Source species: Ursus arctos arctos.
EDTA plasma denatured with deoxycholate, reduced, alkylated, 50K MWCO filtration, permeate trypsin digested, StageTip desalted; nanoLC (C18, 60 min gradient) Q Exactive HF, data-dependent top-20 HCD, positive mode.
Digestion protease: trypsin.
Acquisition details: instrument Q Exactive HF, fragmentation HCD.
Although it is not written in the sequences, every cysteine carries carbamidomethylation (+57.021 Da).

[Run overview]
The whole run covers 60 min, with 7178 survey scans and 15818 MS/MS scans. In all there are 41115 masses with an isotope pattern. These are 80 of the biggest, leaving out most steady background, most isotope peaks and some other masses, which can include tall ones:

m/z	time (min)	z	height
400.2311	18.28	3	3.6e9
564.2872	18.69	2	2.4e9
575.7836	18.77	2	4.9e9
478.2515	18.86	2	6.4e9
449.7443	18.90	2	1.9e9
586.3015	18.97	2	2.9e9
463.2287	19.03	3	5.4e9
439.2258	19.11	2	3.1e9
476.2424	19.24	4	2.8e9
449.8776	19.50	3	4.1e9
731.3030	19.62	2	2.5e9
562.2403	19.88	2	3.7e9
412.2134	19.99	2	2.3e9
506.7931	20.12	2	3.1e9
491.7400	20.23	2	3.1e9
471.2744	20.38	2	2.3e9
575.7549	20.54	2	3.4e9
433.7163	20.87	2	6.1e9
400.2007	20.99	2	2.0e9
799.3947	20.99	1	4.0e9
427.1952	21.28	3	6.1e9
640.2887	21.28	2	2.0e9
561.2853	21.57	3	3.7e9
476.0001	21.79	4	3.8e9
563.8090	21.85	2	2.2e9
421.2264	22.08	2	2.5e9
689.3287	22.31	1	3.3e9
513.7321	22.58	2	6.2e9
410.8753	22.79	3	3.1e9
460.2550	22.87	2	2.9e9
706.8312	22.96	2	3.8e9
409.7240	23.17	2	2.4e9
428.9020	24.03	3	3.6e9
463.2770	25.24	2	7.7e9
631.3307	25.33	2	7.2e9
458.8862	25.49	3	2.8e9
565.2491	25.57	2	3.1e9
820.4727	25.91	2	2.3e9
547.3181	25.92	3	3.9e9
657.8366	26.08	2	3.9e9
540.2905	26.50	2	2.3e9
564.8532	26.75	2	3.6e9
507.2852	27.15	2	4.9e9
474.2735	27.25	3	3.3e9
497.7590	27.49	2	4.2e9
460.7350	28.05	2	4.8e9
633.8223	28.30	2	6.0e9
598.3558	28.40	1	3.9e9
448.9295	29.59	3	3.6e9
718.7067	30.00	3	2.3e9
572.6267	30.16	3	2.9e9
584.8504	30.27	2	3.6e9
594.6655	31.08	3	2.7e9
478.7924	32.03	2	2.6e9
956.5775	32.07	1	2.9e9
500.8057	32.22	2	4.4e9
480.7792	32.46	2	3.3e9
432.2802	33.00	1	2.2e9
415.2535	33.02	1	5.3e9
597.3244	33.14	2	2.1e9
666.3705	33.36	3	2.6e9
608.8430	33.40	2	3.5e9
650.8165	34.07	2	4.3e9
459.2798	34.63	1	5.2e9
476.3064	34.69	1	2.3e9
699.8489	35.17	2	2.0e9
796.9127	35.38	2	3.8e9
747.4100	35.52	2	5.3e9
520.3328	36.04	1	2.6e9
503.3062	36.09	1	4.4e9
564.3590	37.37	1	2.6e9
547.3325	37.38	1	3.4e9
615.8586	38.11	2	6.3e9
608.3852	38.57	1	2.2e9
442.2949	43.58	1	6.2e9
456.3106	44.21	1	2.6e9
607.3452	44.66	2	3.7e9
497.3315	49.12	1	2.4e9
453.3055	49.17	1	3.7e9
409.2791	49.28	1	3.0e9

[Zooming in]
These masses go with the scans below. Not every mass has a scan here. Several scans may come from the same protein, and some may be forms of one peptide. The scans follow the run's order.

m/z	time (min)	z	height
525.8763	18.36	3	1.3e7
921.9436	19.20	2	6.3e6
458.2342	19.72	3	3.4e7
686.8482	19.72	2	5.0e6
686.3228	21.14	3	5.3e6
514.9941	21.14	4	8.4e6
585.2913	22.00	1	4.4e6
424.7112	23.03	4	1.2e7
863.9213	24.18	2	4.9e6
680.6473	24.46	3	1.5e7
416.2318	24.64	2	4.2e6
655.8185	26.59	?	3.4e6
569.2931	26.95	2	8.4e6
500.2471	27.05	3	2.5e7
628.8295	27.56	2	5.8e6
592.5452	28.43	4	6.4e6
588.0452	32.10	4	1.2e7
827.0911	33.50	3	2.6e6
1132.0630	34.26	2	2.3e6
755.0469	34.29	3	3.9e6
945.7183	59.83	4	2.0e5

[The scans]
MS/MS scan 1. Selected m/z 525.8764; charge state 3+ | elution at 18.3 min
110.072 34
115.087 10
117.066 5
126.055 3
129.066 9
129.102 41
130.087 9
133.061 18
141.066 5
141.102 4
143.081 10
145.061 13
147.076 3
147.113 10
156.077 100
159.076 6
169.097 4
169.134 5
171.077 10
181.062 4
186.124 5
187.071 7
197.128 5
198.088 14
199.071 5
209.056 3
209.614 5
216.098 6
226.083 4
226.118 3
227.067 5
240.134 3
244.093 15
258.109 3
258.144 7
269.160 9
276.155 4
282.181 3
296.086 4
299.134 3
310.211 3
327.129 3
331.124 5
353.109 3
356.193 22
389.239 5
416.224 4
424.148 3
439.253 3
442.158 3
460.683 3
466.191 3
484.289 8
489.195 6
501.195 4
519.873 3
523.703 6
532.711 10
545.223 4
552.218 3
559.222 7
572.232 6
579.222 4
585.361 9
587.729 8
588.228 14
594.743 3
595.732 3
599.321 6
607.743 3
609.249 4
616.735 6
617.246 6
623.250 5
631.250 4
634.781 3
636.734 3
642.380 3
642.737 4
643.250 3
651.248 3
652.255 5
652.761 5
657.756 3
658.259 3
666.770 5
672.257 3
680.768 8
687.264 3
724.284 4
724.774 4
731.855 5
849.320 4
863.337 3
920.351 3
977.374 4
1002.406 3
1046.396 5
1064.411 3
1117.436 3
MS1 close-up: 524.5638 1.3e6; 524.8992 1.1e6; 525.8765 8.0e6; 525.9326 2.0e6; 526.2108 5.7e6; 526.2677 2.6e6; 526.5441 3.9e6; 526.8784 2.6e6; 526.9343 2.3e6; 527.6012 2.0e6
Best hit: no confident match

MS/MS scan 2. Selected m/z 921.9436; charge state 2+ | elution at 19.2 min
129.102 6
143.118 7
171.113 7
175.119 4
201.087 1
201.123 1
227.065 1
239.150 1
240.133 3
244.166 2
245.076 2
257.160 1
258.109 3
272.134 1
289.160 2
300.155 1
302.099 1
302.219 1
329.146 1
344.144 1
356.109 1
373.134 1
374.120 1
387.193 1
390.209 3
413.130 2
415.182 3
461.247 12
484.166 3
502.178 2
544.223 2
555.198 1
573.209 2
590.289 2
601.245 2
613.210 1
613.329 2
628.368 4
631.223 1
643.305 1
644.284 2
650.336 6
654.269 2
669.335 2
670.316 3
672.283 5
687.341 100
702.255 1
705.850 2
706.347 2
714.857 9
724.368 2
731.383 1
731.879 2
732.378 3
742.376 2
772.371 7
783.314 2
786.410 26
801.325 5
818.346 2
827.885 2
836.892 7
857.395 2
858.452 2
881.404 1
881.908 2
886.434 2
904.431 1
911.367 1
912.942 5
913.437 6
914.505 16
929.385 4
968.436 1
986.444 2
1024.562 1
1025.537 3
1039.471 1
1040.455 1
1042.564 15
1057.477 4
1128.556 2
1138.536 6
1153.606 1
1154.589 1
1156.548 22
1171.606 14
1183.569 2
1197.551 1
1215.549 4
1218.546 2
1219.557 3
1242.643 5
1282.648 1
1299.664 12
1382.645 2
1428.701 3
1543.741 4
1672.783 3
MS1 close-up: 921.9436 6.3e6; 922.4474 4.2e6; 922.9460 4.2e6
Best hit: AVEDEGAEQKVPEATNR
Est. probability: 99%
Protein: Antithrombin-III (SERPINC1, A0A452RZB4, Ursus americanus)
Fragment assignments: a2 at 143.118, b2 at 171.113, y1 at 175.119, internal AE at 201.087, internal ED-H2O at 227.065, internal ED at 245.076, internal QK at 257.160, internal EQ at 258.109, y2-NH3 at 272.134, y2 at 289.160, b3 at 300.155, internal DEG at 302.099, internal AEQ at 329.146, internal VED at 344.144, internal EDE-H2O at 356.109, internal DEGA at 373.134, internal EDE at 374.120, y3 at 390.209, b4 at 415.182, y4 at 461.247, b5 at 544.223, y5 at 590.289, b6 at 601.245, a7 at 644.284, y12++ at 650.336, b7-H2O at 654.269, y6-H2O at 669.335, y6-NH3 at 670.316, b7 at 672.283, y6 at 687.341, y13-H2O++ at 705.850, y13-NH3++ at 706.347, y13++ at 714.857, y14++ at 772.371, b8-H2O at 783.314, y7 at 786.410, b8 at 801.325, y15-H2O++ at 827.885, y15++ at 836.892, y16++ at 886.434, b9-H2O at 911.367, precursor-H2O++ at 912.942, precursor-NH3++ at 913.437, y8 at 914.505, b9 at 929.385, y9-H2O at 1024.562, y9-NH3 at 1025.537, b10-H2O at 1039.471, b10-NH3 at 1040.455, y9 at 1042.564, b10 at 1057.477, a11 at 1128.556, b11-H2O at 1138.536, y10-NH3 at 1154.589, b11 at 1156.548, y10 at 1171.606, y11 at 1242.643, y12-NH3 at 1282.648, y12 at 1299.664, b13 at 1382.645, y13 at 1428.701, y14 at 1543.741, y15 at 1672.783

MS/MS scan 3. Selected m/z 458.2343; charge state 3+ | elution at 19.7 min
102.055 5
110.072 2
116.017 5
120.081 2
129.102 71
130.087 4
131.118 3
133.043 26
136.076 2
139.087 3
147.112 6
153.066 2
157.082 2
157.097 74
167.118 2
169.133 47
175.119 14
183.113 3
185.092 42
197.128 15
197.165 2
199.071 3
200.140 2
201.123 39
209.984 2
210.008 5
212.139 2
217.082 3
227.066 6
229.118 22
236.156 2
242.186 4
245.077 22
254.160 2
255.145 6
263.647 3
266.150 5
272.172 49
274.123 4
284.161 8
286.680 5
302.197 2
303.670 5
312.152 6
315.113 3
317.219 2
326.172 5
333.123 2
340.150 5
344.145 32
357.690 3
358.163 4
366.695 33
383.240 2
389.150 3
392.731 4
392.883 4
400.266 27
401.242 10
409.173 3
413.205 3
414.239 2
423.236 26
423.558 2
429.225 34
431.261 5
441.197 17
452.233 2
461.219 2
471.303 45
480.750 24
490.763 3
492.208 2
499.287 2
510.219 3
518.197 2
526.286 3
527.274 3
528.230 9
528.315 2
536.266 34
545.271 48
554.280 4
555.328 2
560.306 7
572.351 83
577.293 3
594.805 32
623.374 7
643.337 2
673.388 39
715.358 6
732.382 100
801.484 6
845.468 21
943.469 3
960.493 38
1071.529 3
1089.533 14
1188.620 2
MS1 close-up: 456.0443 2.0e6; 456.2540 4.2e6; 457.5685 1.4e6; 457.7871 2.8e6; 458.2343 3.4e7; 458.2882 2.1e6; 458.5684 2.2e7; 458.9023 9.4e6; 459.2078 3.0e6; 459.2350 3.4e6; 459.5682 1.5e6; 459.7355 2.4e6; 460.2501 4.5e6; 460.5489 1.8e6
Best hit: SPVEDICTAKPR
Est. probability: 99%
Protein: Antithrombin-III (SERPINC1, A0A452RZB4, Ursus americanus)
Fragment assignments: imm E at 102.055, imm C(cam) at 133.043, a2 at 157.097, internal PV-CO at 169.133, y1 at 175.119, b2 at 185.092, internal PV at 197.128, internal AK at 200.140, internal VE-CO at 201.123, internal ED-CO at 217.082, internal ED-H2O at 227.066, internal VE at 229.118, y4++ at 236.156, internal ED at 245.077, y2-H2O at 254.160, y2-NH3 at 255.145, b3-H2O at 266.150, y2 at 272.172, internal IC at 274.123, b3 at 284.161, y5++ at 286.680, internal CTA-H2O at 315.113, internal PVE at 326.172, internal CTA at 333.123, internal EDI-H2O at 340.150, internal VED at 344.145, y6-H2O++ at 357.690, internal EDI at 358.163, y6++ at 366.695, y3-NH3 at 383.240, internal DIC at 389.150, y3 at 400.266, b4 at 413.205, y7++ at 423.236, y11+++ at 429.225, internal PVED at 441.197, precursor-H2O+++ at 452.233, internal CTAK at 461.219, y4 at 471.303, y8++ at 480.750, b5-H2O at 510.219, b5 at 528.230, y9-H2O++ at 536.266, y9++ at 545.271, internal PVEDI at 554.280, y5-NH3 at 555.328, y5 at 572.351, y10++ at 594.805, y11++ at 643.337, y6-NH3 at 715.358, y6 at 732.382, y7 at 845.468, y8-NH3 at 943.469, y8 at 960.493, y9-H2O at 1071.529, y9 at 1089.533

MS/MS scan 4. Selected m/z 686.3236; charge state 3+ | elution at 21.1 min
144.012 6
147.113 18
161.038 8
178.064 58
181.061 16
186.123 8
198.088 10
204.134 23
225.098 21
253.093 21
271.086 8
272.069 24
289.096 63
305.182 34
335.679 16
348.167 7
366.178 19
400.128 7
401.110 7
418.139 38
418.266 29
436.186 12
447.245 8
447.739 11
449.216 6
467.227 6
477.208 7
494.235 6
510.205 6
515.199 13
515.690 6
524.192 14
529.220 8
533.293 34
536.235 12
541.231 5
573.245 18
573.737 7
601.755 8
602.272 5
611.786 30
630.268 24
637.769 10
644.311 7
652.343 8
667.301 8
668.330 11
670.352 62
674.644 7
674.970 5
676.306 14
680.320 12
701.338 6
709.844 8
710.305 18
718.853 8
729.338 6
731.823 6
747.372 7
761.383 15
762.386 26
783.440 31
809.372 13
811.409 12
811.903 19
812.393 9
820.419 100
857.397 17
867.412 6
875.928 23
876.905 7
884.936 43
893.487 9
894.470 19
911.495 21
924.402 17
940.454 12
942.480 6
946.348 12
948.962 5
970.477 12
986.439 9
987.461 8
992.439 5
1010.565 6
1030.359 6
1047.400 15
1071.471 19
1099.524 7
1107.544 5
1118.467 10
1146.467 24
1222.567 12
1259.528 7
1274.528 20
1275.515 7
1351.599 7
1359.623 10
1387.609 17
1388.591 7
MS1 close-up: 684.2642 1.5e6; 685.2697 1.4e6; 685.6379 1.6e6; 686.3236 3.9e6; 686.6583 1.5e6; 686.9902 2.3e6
Best hit: CQEPCRDTVQIHDITGK
Est. probability: 99%
Protein: Fibrinogen gamma chain (FGG, A0A452RFM3, Ursus americanus)
Fragment assignments: y1 at 147.113, y2-H2O at 186.123, y2 at 204.134, internal HD-CO at 225.098, internal HD at 253.093, b2-H2O at 271.086, b2-NH3 at 272.069, b2 at 289.096, y3 at 305.182, y6++ at 335.679, internal IHD at 366.178, b3-H2O at 400.128, b3-NH3 at 401.110, b3 at 418.139, y4 at 418.266, y8-H2O++ at 447.245, y8-NH3++ at 447.739, internal HDIT at 467.227, internal QIHD at 494.235, b8-NH3++ at 515.690, internal PCRD at 529.220, y5 at 533.293, b9++ at 573.737, internal PCRDT at 630.268, b10++ at 637.769, y6-H2O at 652.343, y6 at 670.352, precursor-H2O+++ at 680.320, internal PCRDTV at 729.338, y7 at 783.440, y14-H2O++ at 811.409, y14-NH3++ at 811.903, y14++ at 820.419, y15-H2O++ at 875.928, y15++ at 884.936, y8-H2O at 893.487, y8-NH3 at 894.470, y8 at 911.495, y16-NH3++ at 940.454, b7 at 946.348, y16++ at 948.962, y9 at 1010.565, b8 at 1047.400, a9 at 1118.467, b9 at 1146.467, b10 at 1274.528, a11 at 1359.623, b11 at 1387.609
Likely interfering peptide: LGMFDVHHCEK, 2+, precursor 686.81. Ions: y3 at 436.186, y4 at 573.245, y5 at 710.305, y6 at 809.372, y7 at 924.402, y8 at 1071.471, y10 at 1259.528

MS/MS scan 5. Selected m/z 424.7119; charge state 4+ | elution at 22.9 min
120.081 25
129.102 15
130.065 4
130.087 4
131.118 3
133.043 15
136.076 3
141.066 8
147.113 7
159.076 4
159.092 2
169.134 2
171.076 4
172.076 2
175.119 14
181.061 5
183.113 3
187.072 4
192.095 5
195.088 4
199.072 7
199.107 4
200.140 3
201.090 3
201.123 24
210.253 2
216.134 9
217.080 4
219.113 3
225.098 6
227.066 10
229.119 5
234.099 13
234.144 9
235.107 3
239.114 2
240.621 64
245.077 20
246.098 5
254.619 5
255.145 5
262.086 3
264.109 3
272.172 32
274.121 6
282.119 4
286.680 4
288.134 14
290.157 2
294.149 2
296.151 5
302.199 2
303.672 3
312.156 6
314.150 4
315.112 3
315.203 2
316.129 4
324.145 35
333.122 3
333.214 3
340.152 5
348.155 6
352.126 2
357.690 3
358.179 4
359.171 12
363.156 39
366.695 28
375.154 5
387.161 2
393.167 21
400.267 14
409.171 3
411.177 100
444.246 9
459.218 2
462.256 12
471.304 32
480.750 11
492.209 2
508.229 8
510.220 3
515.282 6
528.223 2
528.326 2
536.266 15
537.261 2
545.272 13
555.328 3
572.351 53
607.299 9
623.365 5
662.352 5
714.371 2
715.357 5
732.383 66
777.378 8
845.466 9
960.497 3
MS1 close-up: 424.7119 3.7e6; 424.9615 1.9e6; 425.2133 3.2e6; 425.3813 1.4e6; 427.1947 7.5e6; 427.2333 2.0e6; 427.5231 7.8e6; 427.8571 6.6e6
Relative to scan 3, the neutral mass is about 323.14 Da heavier. Shared peaks include that scan's y5, y5++, y6, y6++, y7, y8, y8++ and y9++. Moved by the same mass: that scan's b2 to 508.229 (b4 here), b3 to 607.299 (b5 here).
Best hit: HWSPVEDICTAKPR
Est. probability: 99%
Protein: Antithrombin-III (SERPINC1, A0A452RZB4, Ursus americanus)
Fragment assignments: imm C(cam) at 133.043, imm W at 159.092, y1 at 175.119, internal AK at 200.140, internal VE-CO at 201.123, internal ED-CO at 217.080, internal ED-H2O at 227.066, internal VE at 229.119, internal ED at 245.077, b4++ at 254.619, y2-NH3 at 255.145, internal CT at 262.086, y2 at 272.172, internal WS at 274.121, y5++ at 286.680, a2 at 296.151, internal CTA-H2O at 315.112, b2 at 324.145, internal CTA at 333.122, y6-H2O++ at 357.690, y6-NH3++ at 358.179, y6++ at 366.695, b3-H2O at 393.167, y3 at 400.267, b3 at 411.177, y4 at 471.304, y8++ at 480.750, b4 at 508.229, y9-H2O++ at 536.266, y9++ at 545.272, y5-NH3 at 555.328, y5 at 572.351, b5 at 607.299, y6-H2O at 714.371, y6-NH3 at 715.357, y6 at 732.383, y7 at 845.466, y8 at 960.497

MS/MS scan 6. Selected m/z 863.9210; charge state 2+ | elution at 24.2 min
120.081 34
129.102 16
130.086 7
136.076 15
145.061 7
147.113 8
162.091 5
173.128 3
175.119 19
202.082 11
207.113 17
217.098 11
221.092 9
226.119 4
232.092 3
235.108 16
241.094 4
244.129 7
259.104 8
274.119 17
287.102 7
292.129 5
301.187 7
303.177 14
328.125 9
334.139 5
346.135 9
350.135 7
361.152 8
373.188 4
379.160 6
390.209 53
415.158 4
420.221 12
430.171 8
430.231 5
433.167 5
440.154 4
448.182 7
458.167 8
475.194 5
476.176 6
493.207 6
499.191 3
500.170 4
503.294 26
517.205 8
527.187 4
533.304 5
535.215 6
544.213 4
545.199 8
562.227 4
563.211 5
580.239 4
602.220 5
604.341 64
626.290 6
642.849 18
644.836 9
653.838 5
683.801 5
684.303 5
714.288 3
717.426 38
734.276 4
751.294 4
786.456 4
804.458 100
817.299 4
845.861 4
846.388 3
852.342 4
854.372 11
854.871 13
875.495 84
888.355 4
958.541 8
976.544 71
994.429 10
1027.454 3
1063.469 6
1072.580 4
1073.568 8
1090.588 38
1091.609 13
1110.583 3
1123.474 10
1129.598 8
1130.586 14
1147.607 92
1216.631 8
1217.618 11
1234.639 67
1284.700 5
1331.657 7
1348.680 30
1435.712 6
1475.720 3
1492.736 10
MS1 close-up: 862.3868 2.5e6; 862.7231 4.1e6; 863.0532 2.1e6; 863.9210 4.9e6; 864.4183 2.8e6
Best hit: FSGSNSGNTASLTISGAR
Est. probability: 75%
Fragment assignments: imm F at 120.081, internal SG at 145.061, y1 at 175.119, internal SN at 202.082, a2 at 207.113, b2-H2O at 217.098, internal SGS at 232.092, b2 at 235.108, internal GSN-H2O at 241.094, internal GSN at 259.104, b3-H2O at 274.119, b3 at 292.129, y3 at 303.177, internal SGSN at 346.135, b4-H2O at 361.152, b4 at 379.160, y4 at 390.209, b5-H2O at 475.194, b5-NH3 at 476.176, b5 at 493.207, y5 at 503.294, b6-H2O at 562.227, b6-NH3 at 563.211, b6 at 580.239, y6 at 604.341, y7 at 717.426, b8-NH3 at 734.276, b8 at 751.294, y8 at 804.458, b9 at 852.342, y9 at 875.495, y10-H2O at 958.541, y10 at 976.544, y11-H2O at 1072.580, y11-NH3 at 1073.568, y11 at 1090.588, y12-H2O at 1129.598, y12-NH3 at 1130.586, y12 at 1147.607, y13-H2O at 1216.631, y13-NH3 at 1217.618, y13 at 1234.639, y14-NH3 at 1331.657, y14 at 1348.680, y15 at 1435.712, y16-NH3 at 1475.720, y16 at 1492.736

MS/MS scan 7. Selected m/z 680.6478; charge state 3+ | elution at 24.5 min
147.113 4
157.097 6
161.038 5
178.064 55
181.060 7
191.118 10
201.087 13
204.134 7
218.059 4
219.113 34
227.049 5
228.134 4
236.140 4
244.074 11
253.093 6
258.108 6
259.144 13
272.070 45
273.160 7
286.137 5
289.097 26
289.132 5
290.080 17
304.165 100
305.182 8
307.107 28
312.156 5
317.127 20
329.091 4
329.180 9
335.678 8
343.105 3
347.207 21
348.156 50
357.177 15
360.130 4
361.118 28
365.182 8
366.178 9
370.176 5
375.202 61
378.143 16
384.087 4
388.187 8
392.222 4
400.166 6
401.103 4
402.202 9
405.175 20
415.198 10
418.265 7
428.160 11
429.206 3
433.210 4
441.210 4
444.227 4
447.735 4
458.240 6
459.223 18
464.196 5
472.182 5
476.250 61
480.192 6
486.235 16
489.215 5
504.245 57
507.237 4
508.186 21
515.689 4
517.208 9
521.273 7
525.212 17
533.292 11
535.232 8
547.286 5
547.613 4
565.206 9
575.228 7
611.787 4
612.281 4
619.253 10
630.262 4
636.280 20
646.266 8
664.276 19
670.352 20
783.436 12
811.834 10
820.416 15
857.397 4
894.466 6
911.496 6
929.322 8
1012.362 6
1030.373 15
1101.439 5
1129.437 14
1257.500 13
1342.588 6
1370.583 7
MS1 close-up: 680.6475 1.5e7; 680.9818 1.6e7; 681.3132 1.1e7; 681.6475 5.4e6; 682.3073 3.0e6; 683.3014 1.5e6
Against scan 4, the neutral mass is about 17.03 Da lighter. The peaks in common include that scan's y3, y4, y5, y6, y6++, y7, y8 and y14++. Moved by the same mass: that scan's b2 to 272.070, b7 to 929.322, b8 to 1030.373, b9 to 1129.437, b10 to 1257.500.
Best hit: CQ(-nh3)EPCRDTVQIHDITGK
Est. probability: 65%
Protein: Fibrinogen gamma chain (FGG, A0A452RFM3, Ursus americanus), if the peptide is right
Fragment assignments: y1 at 147.113, y2 at 204.134, a2 at 244.074, b2 at 272.070, y3 at 305.182, y6++ at 335.678, b3-NH3 at 384.087, y7++ at 392.222, y4 at 418.265, y8-NH3++ at 447.735, b8++ at 515.689, y5 at 533.292, y6 at 670.352, y7 at 783.436, b13++ at 811.834, y14++ at 820.416, y8-NH3 at 894.466, y8 at 911.496, b7 at 929.322, b8-H2O at 1012.362, b8 at 1030.373, a9 at 1101.439, b9 at 1129.437, b10 at 1257.500, a11 at 1342.588, b11 at 1370.583

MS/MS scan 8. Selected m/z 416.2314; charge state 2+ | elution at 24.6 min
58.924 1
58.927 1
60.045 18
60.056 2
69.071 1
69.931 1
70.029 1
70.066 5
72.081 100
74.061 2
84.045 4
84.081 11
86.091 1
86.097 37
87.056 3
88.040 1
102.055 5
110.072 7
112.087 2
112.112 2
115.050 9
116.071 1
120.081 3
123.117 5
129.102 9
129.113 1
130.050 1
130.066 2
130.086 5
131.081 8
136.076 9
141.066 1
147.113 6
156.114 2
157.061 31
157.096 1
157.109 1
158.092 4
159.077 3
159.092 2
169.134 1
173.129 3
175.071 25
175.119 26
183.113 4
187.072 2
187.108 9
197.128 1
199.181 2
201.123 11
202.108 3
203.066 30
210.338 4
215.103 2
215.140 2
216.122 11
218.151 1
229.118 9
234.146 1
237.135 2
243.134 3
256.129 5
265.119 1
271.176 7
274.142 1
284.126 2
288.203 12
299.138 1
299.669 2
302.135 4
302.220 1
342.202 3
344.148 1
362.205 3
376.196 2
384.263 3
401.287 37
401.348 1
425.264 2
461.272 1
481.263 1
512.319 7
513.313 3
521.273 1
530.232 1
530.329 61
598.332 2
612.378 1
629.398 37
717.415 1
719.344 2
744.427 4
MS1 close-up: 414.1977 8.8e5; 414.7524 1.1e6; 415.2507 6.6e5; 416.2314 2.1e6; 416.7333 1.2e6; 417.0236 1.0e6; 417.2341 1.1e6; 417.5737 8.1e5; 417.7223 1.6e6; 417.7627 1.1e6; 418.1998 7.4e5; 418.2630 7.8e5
Best hit: SDVELLR
Est. probability: 99%
Protein: Somatotropin (GH1, A0A452QTB9, Ursus americanus)
Fragment assignments: a1 at 60.045, imm V at 72.081, imm E-H2O at 84.045, imm L/I at 86.097, imm D at 88.040, imm E at 102.055, imm R-NH3 at 112.087, imm R at 129.113, y1-H2O at 157.109, y1-NH3 at 158.092, a2 at 175.071, y1 at 175.119, internal DV-CO at 187.108, internal VE-CO at 201.123, b2 at 203.066, internal DV at 215.103, internal EL-CO at 215.140, internal VE at 229.118, internal EL at 243.134, y2-NH3 at 271.176, a3 at 274.142, b3-H2O at 284.126, y2 at 288.203, b3 at 302.135, internal VEL at 342.202, y3-NH3 at 384.263, y3 at 401.287, y4-H2O at 512.319, y4 at 530.329, y5 at 629.398, y6 at 744.427

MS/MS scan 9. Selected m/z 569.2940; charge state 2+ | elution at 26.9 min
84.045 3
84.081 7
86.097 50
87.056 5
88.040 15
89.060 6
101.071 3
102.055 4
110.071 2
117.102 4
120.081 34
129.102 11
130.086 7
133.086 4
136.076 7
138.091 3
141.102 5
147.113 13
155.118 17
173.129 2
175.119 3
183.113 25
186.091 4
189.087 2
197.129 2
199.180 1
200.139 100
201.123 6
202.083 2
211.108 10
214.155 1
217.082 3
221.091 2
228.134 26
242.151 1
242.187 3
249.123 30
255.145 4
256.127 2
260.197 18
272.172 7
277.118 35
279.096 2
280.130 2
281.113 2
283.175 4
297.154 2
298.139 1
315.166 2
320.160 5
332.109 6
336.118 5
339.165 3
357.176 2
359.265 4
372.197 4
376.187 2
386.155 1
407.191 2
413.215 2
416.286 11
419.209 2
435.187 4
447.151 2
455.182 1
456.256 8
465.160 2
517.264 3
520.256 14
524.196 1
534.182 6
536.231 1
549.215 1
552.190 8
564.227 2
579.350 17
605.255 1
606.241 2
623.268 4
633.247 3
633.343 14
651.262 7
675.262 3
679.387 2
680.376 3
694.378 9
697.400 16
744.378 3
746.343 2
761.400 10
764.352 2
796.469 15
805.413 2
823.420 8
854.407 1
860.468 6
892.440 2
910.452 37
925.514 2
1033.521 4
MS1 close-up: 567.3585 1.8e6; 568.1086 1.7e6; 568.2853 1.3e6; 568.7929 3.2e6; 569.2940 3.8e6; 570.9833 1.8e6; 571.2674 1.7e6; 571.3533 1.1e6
Best hit: NLSEDYGVLK
Est. probability: 99%
Protein: Peroxiredoxin-2 (PRDX2, A0A452RZM5, Ursus americanus)
Fragment assignments: imm E-H2O at 84.045, imm K-NH3 at 84.081, imm L/I at 86.097, a1 at 87.056, imm D at 88.040, imm E at 102.055, y1-H2O at 129.102, y1-NH3 at 130.086, imm Y at 136.076, y1 at 147.113, internal LS-CO at 173.129, internal LS-H2O at 183.113, internal SE-CO at 189.087, a2 at 200.139, internal LS at 201.123, b2-NH3 at 211.108, internal SE at 217.082, internal YG at 221.091, b2 at 228.134, y2-H2O at 242.187, y2 at 260.197, internal DY at 279.096, b3-H2O at 297.154, b3-NH3 at 298.139, b3 at 315.166, internal YGV at 320.160, internal SED at 332.109, internal DYG at 336.118, y3 at 359.265, y4 at 416.286, internal DYGV at 435.187, internal EDYG at 465.160, y5 at 579.350, y6 at 694.378, y7-H2O at 805.413, y7 at 823.420, y8-H2O at 892.440, y8 at 910.452

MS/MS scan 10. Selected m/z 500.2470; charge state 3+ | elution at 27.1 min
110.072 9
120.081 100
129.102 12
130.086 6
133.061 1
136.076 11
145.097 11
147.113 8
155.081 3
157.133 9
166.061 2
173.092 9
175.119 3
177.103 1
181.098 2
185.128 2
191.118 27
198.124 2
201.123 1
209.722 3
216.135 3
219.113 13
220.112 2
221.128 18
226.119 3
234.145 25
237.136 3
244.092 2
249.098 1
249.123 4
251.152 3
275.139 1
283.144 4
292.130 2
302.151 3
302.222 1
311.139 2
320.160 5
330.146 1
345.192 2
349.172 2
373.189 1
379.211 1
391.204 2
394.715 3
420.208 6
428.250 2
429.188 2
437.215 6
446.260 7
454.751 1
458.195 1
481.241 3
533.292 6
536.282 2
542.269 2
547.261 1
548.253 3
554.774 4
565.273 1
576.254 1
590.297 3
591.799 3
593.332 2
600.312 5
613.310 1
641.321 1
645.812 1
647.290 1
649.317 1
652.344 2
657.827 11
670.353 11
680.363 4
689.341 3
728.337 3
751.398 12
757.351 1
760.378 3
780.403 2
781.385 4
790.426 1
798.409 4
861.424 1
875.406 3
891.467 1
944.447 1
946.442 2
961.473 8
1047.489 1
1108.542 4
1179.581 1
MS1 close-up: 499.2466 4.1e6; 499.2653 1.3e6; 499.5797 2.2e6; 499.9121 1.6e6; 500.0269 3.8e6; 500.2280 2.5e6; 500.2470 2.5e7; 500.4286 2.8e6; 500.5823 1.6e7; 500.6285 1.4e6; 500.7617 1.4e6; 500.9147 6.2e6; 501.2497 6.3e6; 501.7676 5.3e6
Best hit: FATAFYQHLADSK
Est. probability: 99%
Protein: Antithrombin-III (SERPINC1, A0A452RZB4, Ursus americanus)
Fragment assignments: imm H at 110.072, imm F at 120.081, y1-H2O at 129.102, y1-NH3 at 130.086, imm Y at 136.076, internal AT-CO at 145.097, y1 at 147.113, internal AT-H2O at 155.081, internal LA-CO at 157.133, internal AT at 173.092, internal LA at 185.128, a2 at 191.118, y2-H2O at 216.135, b2 at 219.113, y2 at 234.145, internal HL at 251.152, internal FY-CO at 283.144, internal YQ at 292.130, b3-H2O at 302.151, internal FY at 311.139, b3 at 320.160, y3 at 349.172, b4-H2O at 373.189, internal QHL at 379.211, y4 at 420.208, internal YQH at 429.188, internal HLAD at 437.215, y8++ at 481.241, y5 at 533.292, internal YQHL at 542.269, y9++ at 554.774, internal FYQH at 576.254, y10++ at 590.297, y6-H2O at 652.344, y6 at 670.353, y7-H2O at 780.403, y7-NH3 at 781.385, y7 at 798.409, y8-NH3 at 944.447, y8 at 961.473, y9 at 1108.542, y10 at 1179.581

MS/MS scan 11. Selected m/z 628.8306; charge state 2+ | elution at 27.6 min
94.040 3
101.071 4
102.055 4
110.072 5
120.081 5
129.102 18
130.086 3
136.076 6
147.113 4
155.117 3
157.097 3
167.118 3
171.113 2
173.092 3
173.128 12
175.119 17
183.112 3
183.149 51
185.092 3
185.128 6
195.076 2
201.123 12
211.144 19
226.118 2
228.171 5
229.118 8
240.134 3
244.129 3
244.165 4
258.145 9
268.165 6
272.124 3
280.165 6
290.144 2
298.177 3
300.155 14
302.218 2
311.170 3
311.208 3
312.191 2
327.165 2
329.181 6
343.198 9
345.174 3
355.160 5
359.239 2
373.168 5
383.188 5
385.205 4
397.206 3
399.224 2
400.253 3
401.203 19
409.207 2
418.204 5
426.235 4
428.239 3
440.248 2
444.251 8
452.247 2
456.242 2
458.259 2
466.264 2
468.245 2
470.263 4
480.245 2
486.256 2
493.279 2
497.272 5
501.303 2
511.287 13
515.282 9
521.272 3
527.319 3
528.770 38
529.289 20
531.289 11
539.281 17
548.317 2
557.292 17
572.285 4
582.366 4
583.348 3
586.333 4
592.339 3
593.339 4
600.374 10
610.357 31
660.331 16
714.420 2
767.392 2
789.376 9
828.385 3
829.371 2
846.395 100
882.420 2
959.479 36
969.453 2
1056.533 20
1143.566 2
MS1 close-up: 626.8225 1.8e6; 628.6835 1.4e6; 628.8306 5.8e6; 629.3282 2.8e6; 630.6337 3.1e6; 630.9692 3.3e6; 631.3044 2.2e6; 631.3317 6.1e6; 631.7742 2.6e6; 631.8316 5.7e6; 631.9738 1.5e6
Best hit: LSPLGEELQDR
Est. probability: 75%
Fragment assignments: imm Q at 101.071, imm E at 102.055, a2 at 173.128, y1 at 175.119, b2-H2O at 183.112, b2 at 201.123, internal PLG at 268.165, b3-H2O at 280.165, y2 at 290.144, b3 at 298.177, internal LGE at 300.155, internal PLGE at 397.206, y3 at 418.204, y8++ at 480.245, y9++ at 528.770, y4 at 531.289, y10++ at 572.285, y5 at 660.331, y6 at 789.376, y7-H2O at 828.385, y7-NH3 at 829.371, y7 at 846.395, y8 at 959.479, y9 at 1056.533, y10 at 1143.566

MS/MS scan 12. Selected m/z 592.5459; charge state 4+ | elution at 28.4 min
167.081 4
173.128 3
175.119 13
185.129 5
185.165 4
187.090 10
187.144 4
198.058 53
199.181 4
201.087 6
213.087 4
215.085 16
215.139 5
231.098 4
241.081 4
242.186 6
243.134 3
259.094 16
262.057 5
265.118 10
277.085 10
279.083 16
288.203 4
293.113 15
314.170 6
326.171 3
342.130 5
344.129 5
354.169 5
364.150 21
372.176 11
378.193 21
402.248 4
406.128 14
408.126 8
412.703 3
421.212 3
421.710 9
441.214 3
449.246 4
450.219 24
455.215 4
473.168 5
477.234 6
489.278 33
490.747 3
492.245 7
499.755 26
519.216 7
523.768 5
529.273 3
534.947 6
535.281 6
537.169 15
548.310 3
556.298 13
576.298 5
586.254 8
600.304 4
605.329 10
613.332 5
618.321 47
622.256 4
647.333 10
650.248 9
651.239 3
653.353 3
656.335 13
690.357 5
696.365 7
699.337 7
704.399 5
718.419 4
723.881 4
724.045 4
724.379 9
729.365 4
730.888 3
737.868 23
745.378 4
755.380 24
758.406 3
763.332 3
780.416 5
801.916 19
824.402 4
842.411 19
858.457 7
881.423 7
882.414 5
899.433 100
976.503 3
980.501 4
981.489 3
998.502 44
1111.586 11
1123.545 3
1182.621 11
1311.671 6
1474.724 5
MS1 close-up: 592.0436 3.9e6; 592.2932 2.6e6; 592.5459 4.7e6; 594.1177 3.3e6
Best hit: MM(ox)EEIIKYEALVGSHESNIR picked at isotope +2
Est. probability: 65%
Alternatives: M(ox)MEEIIKYEALVGSHESNIR picked at isotope +2 [30%]
Protein: Fibrinogen gamma chain (FGG, A0A452RFM3, Ursus americanus)
Fragment assignments, assuming the first: y1 at 175.119, internal AL at 185.129, internal EA at 201.087, b2-CH4SO at 215.085, internal EI-CO at 215.139, internal EE-CO at 231.098, internal EE-H2O at 241.081, internal IK at 242.186, internal EI at 243.134, internal EE at 259.094, internal YE-CO at 265.118, internal M(ox)E at 277.085, b2 at 279.083, y2 at 288.203, internal YE at 293.113, internal EAL at 314.170, b3-CH4SO at 344.129, internal YEA at 364.150, internal EEI at 372.176, y6++ at 378.193, y3 at 402.248, internal M(ox)EE at 406.128, b3 at 408.126, y7-H2O++ at 412.703, y7++ at 421.710, y8-H2O++ at 441.214, y8++ at 450.219, b4-CH4SO at 473.168, internal YEAL at 477.234, y4 at 489.278, y9-H2O++ at 490.747, y13+++ at 492.245, y9++ at 499.755, y14+++ at 534.947, y14+++ M+1 at 535.281, b4 at 537.169, y10++ at 556.298, b5-CH4SO at 586.254, y5 at 618.321, a5 at 622.256, y12-H2O++ at 647.333, b5 at 650.248, y17+++ at 653.353, y12++ at 656.335, y18+++ at 696.365, b6-CH4SO at 699.337, y13++ at 737.868, y19+++ at 745.378, y6 at 755.380, b6 at 763.332, y14++ at 801.916, y7-H2O at 824.402, y7 at 842.411, y15++ at 858.457, y8-H2O at 881.423, y8-NH3 at 882.414, y8 at 899.433, y9 at 998.502, y10 at 1111.586, y11 at 1182.621, y12 at 1311.671, y13 at 1474.724

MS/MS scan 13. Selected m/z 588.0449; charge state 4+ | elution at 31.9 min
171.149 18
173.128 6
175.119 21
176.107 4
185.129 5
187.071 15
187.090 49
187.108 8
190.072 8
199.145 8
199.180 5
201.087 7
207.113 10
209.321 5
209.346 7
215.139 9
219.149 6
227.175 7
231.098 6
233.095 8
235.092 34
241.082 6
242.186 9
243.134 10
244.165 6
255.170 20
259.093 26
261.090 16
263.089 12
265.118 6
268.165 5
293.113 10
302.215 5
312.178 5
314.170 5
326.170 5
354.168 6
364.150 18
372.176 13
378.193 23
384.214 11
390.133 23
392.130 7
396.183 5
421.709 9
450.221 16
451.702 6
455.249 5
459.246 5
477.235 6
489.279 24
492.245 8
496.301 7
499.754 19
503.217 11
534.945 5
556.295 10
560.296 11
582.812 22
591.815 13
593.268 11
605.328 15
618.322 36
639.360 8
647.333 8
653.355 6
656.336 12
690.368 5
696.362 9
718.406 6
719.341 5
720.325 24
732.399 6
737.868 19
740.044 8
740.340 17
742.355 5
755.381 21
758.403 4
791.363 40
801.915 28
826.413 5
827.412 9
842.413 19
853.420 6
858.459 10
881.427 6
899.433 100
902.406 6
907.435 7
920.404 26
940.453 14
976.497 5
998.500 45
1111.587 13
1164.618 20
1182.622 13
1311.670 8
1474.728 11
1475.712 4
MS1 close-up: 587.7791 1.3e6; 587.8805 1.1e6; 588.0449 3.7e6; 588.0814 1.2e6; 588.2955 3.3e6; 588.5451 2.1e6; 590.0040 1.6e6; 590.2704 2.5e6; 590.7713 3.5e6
Best hit: MMEEIIKYEALVGSHESNIR
Est. probability: 99%
Protein: Fibrinogen gamma chain (FGG, A0A452RFM3, Ursus americanus)
Fragment assignments: y1 at 175.119, internal AL at 185.129, internal II-CO at 199.180, internal EA at 201.087, internal EI-CO at 215.139, internal II at 227.175, internal EE-CO at 231.098, internal ME-CO at 233.095, a2 at 235.092, internal EE-H2O at 241.082, internal IK at 242.186, internal EI at 243.134, internal EE at 259.093, internal ME at 261.090, b2 at 263.089, internal YE-CO at 265.118, internal YE at 293.113, internal EAL at 314.170, internal EEI-H2O at 354.168, internal YEA at 364.150, internal EEI at 372.176, y6++ at 378.193, internal MEE at 390.133, b3 at 392.130, y7++ at 421.709, y8++ at 450.221, internal YEAL at 477.235, y4 at 489.279, y13+++ at 492.245, y9++ at 499.754, internal MEEI at 503.217, y14+++ at 534.945, y10++ at 556.295, y11-H2O++ at 582.812, y11++ at 591.815, y5 at 618.322, y12-H2O++ at 647.333, y17+++ at 653.355, y12++ at 656.336, y18+++ at 696.362, y13++ at 737.868, y19+++ at 740.044, y6 at 755.381, y14++ at 801.915, y7 at 842.413, y15++ at 858.459, y8-H2O at 881.427, y8 at 899.433, y9 at 998.500, y10 at 1111.587, y11-H2O at 1164.618, y11 at 1182.622, y12 at 1311.670, y13 at 1474.728

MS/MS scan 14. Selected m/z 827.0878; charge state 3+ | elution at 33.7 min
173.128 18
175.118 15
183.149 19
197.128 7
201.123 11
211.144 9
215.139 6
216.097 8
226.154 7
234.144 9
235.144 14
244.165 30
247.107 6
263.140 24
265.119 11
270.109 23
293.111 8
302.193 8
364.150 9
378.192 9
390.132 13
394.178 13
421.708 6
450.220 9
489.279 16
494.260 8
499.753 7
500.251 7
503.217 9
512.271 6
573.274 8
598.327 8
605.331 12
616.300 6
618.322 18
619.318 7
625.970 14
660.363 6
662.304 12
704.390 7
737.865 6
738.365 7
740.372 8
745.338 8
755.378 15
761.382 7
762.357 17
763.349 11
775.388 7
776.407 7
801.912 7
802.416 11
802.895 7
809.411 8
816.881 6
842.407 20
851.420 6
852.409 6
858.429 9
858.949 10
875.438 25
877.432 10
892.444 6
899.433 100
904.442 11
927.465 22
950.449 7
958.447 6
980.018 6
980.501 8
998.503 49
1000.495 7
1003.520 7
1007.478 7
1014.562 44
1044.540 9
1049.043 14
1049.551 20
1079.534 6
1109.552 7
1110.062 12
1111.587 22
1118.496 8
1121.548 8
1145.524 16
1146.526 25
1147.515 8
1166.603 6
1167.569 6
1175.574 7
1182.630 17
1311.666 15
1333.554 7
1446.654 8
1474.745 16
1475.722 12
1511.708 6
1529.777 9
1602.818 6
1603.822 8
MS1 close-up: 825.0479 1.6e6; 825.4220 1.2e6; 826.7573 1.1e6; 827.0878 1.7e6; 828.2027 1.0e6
Best hit: KMMEEIIKYEALVGSHESNIR picked at isotope +2
Est. probability: 99%
Protein: Fibrinogen gamma chain (FGG, A0A452RFM3, Ursus americanus)
Fragment assignments: y1 at 175.118, internal YEA at 364.150, y6++ at 378.192, internal MEE at 390.132, y7++ at 421.708, y8++ at 450.220, y4 at 489.279, y9++ at 499.753, y9++ M+1 at 500.251, internal MEEI at 503.217, y5 at 618.322, y13++ at 737.865, y6-NH3 at 738.365, b12++ at 740.372, b6-NH3 at 745.338, y6 at 755.378, b6 at 762.357, y14++ at 801.912, y14++ M+1 at 802.416, b14-H2O++ at 809.411, y7 at 842.407, b7 at 875.438, y8 at 899.433, y9-H2O at 980.501, y9 at 998.503, b8 at 1003.520, y19++ at 1109.552, y19++ M+1 at 1110.062, y10 at 1111.587, b9 at 1166.603, y11 at 1182.630, y12 at 1311.666, y13 at 1474.745, y14 at 1602.818, y14 M+1 at 1603.822

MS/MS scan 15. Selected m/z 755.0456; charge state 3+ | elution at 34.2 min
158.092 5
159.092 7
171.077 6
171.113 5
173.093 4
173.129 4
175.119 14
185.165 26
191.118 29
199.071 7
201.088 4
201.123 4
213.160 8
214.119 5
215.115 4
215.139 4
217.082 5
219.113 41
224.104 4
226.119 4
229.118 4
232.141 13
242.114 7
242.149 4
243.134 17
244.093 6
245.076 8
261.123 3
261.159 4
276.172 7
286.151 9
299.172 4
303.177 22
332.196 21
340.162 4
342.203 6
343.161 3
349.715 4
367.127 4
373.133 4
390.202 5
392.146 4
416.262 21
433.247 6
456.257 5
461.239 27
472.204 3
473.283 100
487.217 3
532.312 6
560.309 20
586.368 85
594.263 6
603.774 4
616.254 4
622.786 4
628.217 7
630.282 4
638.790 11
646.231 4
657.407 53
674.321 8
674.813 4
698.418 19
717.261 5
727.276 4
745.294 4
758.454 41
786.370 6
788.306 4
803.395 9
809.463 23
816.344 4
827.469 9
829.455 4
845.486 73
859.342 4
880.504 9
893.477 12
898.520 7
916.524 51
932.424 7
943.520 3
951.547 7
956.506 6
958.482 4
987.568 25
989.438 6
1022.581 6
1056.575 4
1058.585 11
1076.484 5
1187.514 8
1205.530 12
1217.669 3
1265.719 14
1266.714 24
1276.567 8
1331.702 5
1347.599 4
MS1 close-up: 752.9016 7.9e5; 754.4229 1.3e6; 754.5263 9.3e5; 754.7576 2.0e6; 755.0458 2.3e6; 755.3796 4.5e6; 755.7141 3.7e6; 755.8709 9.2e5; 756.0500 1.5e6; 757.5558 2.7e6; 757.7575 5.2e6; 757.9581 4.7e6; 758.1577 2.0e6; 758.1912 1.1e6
Best hit: AFLEVNEEGSEAAASTAIGIAGR
Est. probability: 99%
Protein: Antithrombin-III (SERPINC1, A0A452RZB4, Ursus americanus)
Fragment assignments: y1-NH3 at 158.092, internal IG at 171.113, internal TA at 173.093, y1 at 175.119, a2 at 191.118, internal SE-H2O at 199.071, internal EA at 201.088, internal EV-CO at 201.123, internal VN at 214.119, y2-NH3 at 215.115, internal LE-CO at 215.139, internal SE at 217.082, b2 at 219.113, internal EV at 229.118, y2 at 232.141, internal AIG at 242.149, internal LE at 243.134, internal NE at 244.093, internal FL at 261.159, y3-NH3 at 286.151, internal GIAG at 299.172, y3 at 303.177, b3 at 332.196, internal LEV at 342.203, internal EVN at 343.161, internal NEE at 373.133, internal FLE at 390.202, y4 at 416.262, a4 at 433.247, y5-NH3 at 456.257, b4 at 461.239, internal EVNE at 472.204, y5 at 473.283, a5 at 532.312, b5 at 560.309, y6 at 586.368, y7 at 657.407, y8 at 758.454, b7-NH3 at 786.370, b7 at 803.395, y9-H2O at 827.469, y9 at 845.486, y10-H2O at 898.520, y10 at 916.524, b8 at 932.424, y11 at 987.568, y12 at 1058.585, b10 at 1076.484, b11-H2O at 1187.514, b11 at 1205.530, b12 at 1276.567, y15 at 1331.702, b13 at 1347.599

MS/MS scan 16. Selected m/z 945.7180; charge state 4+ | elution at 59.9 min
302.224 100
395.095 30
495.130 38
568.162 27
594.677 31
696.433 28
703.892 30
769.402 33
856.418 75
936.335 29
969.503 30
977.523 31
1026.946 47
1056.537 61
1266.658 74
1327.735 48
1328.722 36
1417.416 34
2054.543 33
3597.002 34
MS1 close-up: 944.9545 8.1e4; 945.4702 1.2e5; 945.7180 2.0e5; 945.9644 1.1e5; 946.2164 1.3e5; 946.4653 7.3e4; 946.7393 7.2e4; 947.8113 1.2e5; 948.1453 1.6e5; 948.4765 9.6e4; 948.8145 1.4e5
Best hit: FATAFYQHLADSKNDNDNIFLSPLSISTAFAMTK picked at isotope +1
Est. probability: 60%
Protein: Antithrombin-III (SERPINC1, A0A452RZB4, Ursus americanus), if the peptide is right
Fragment assignments: y7 at 769.402, y8 at 856.418, y9 at 969.503, b18++ at 1026.946, y10 at 1056.537, y12 at 1266.658

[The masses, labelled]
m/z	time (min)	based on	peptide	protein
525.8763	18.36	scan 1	unknown	-
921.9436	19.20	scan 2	AVEDEGAEQKVPEATNR	SERPINC1
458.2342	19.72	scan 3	SPVEDICTAKPR	SERPINC1
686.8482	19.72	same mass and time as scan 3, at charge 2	SPVEDICTAKPR	SERPINC1
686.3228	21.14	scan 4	CQEPCRDTVQIHDITGK	FGG
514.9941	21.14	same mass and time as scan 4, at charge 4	CQEPCRDTVQIHDITGK	FGG
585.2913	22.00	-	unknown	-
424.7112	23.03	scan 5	HWSPVEDICTAKPR	SERPINC1
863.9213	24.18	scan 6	FSGSNSGNTASLTISGAR (uncertain)	-
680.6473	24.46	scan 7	CQ(-nh3)EPCRDTVQIHDITGK (uncertain)	FGG, if the peptide is right
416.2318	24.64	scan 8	SDVELLR	GH1
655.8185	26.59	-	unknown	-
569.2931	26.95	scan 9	NLSEDYGVLK	PRDX2
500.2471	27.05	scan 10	FATAFYQHLADSK	SERPINC1
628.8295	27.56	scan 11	LSPLGEELQDR (uncertain)	-
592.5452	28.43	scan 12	MM(ox)EEIIKYEALVGSHESNIR picked at isotope +2 (site uncertain)	FGG
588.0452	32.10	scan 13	MMEEIIKYEALVGSHESNIR	FGG
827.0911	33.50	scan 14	KMMEEIIKYEALVGSHESNIR picked at isotope +2	FGG
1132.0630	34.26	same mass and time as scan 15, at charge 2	AFLEVNEEGSEAAASTAIGIAGR	SERPINC1
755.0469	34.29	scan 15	AFLEVNEEGSEAAASTAIGIAGR	SERPINC1
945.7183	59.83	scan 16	FATAFYQHLADSKNDNDNIFLSPLSISTAFAMTK picked at isotope +1 (uncertain)	SERPINC1, if the peptide is right

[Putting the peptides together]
- Scans 2, 3, 5, 10 and 15: 5 peptides of Antithrombin-III (SERPINC1, A0A452RZB4, Ursus americanus). These scans cover residues 33-46, 63-79, 91-103 and 404-426 of its 465 residues. Scan 16 may belong here too.
- Scans 4, 12, 13 and 14: 3 peptides of Fibrinogen gamma chain (FGG, A0A452RFM3, Ursus americanus). These scans cover residues 114-134 and 161-177 of its 437 residues. Scan 7 may belong here too.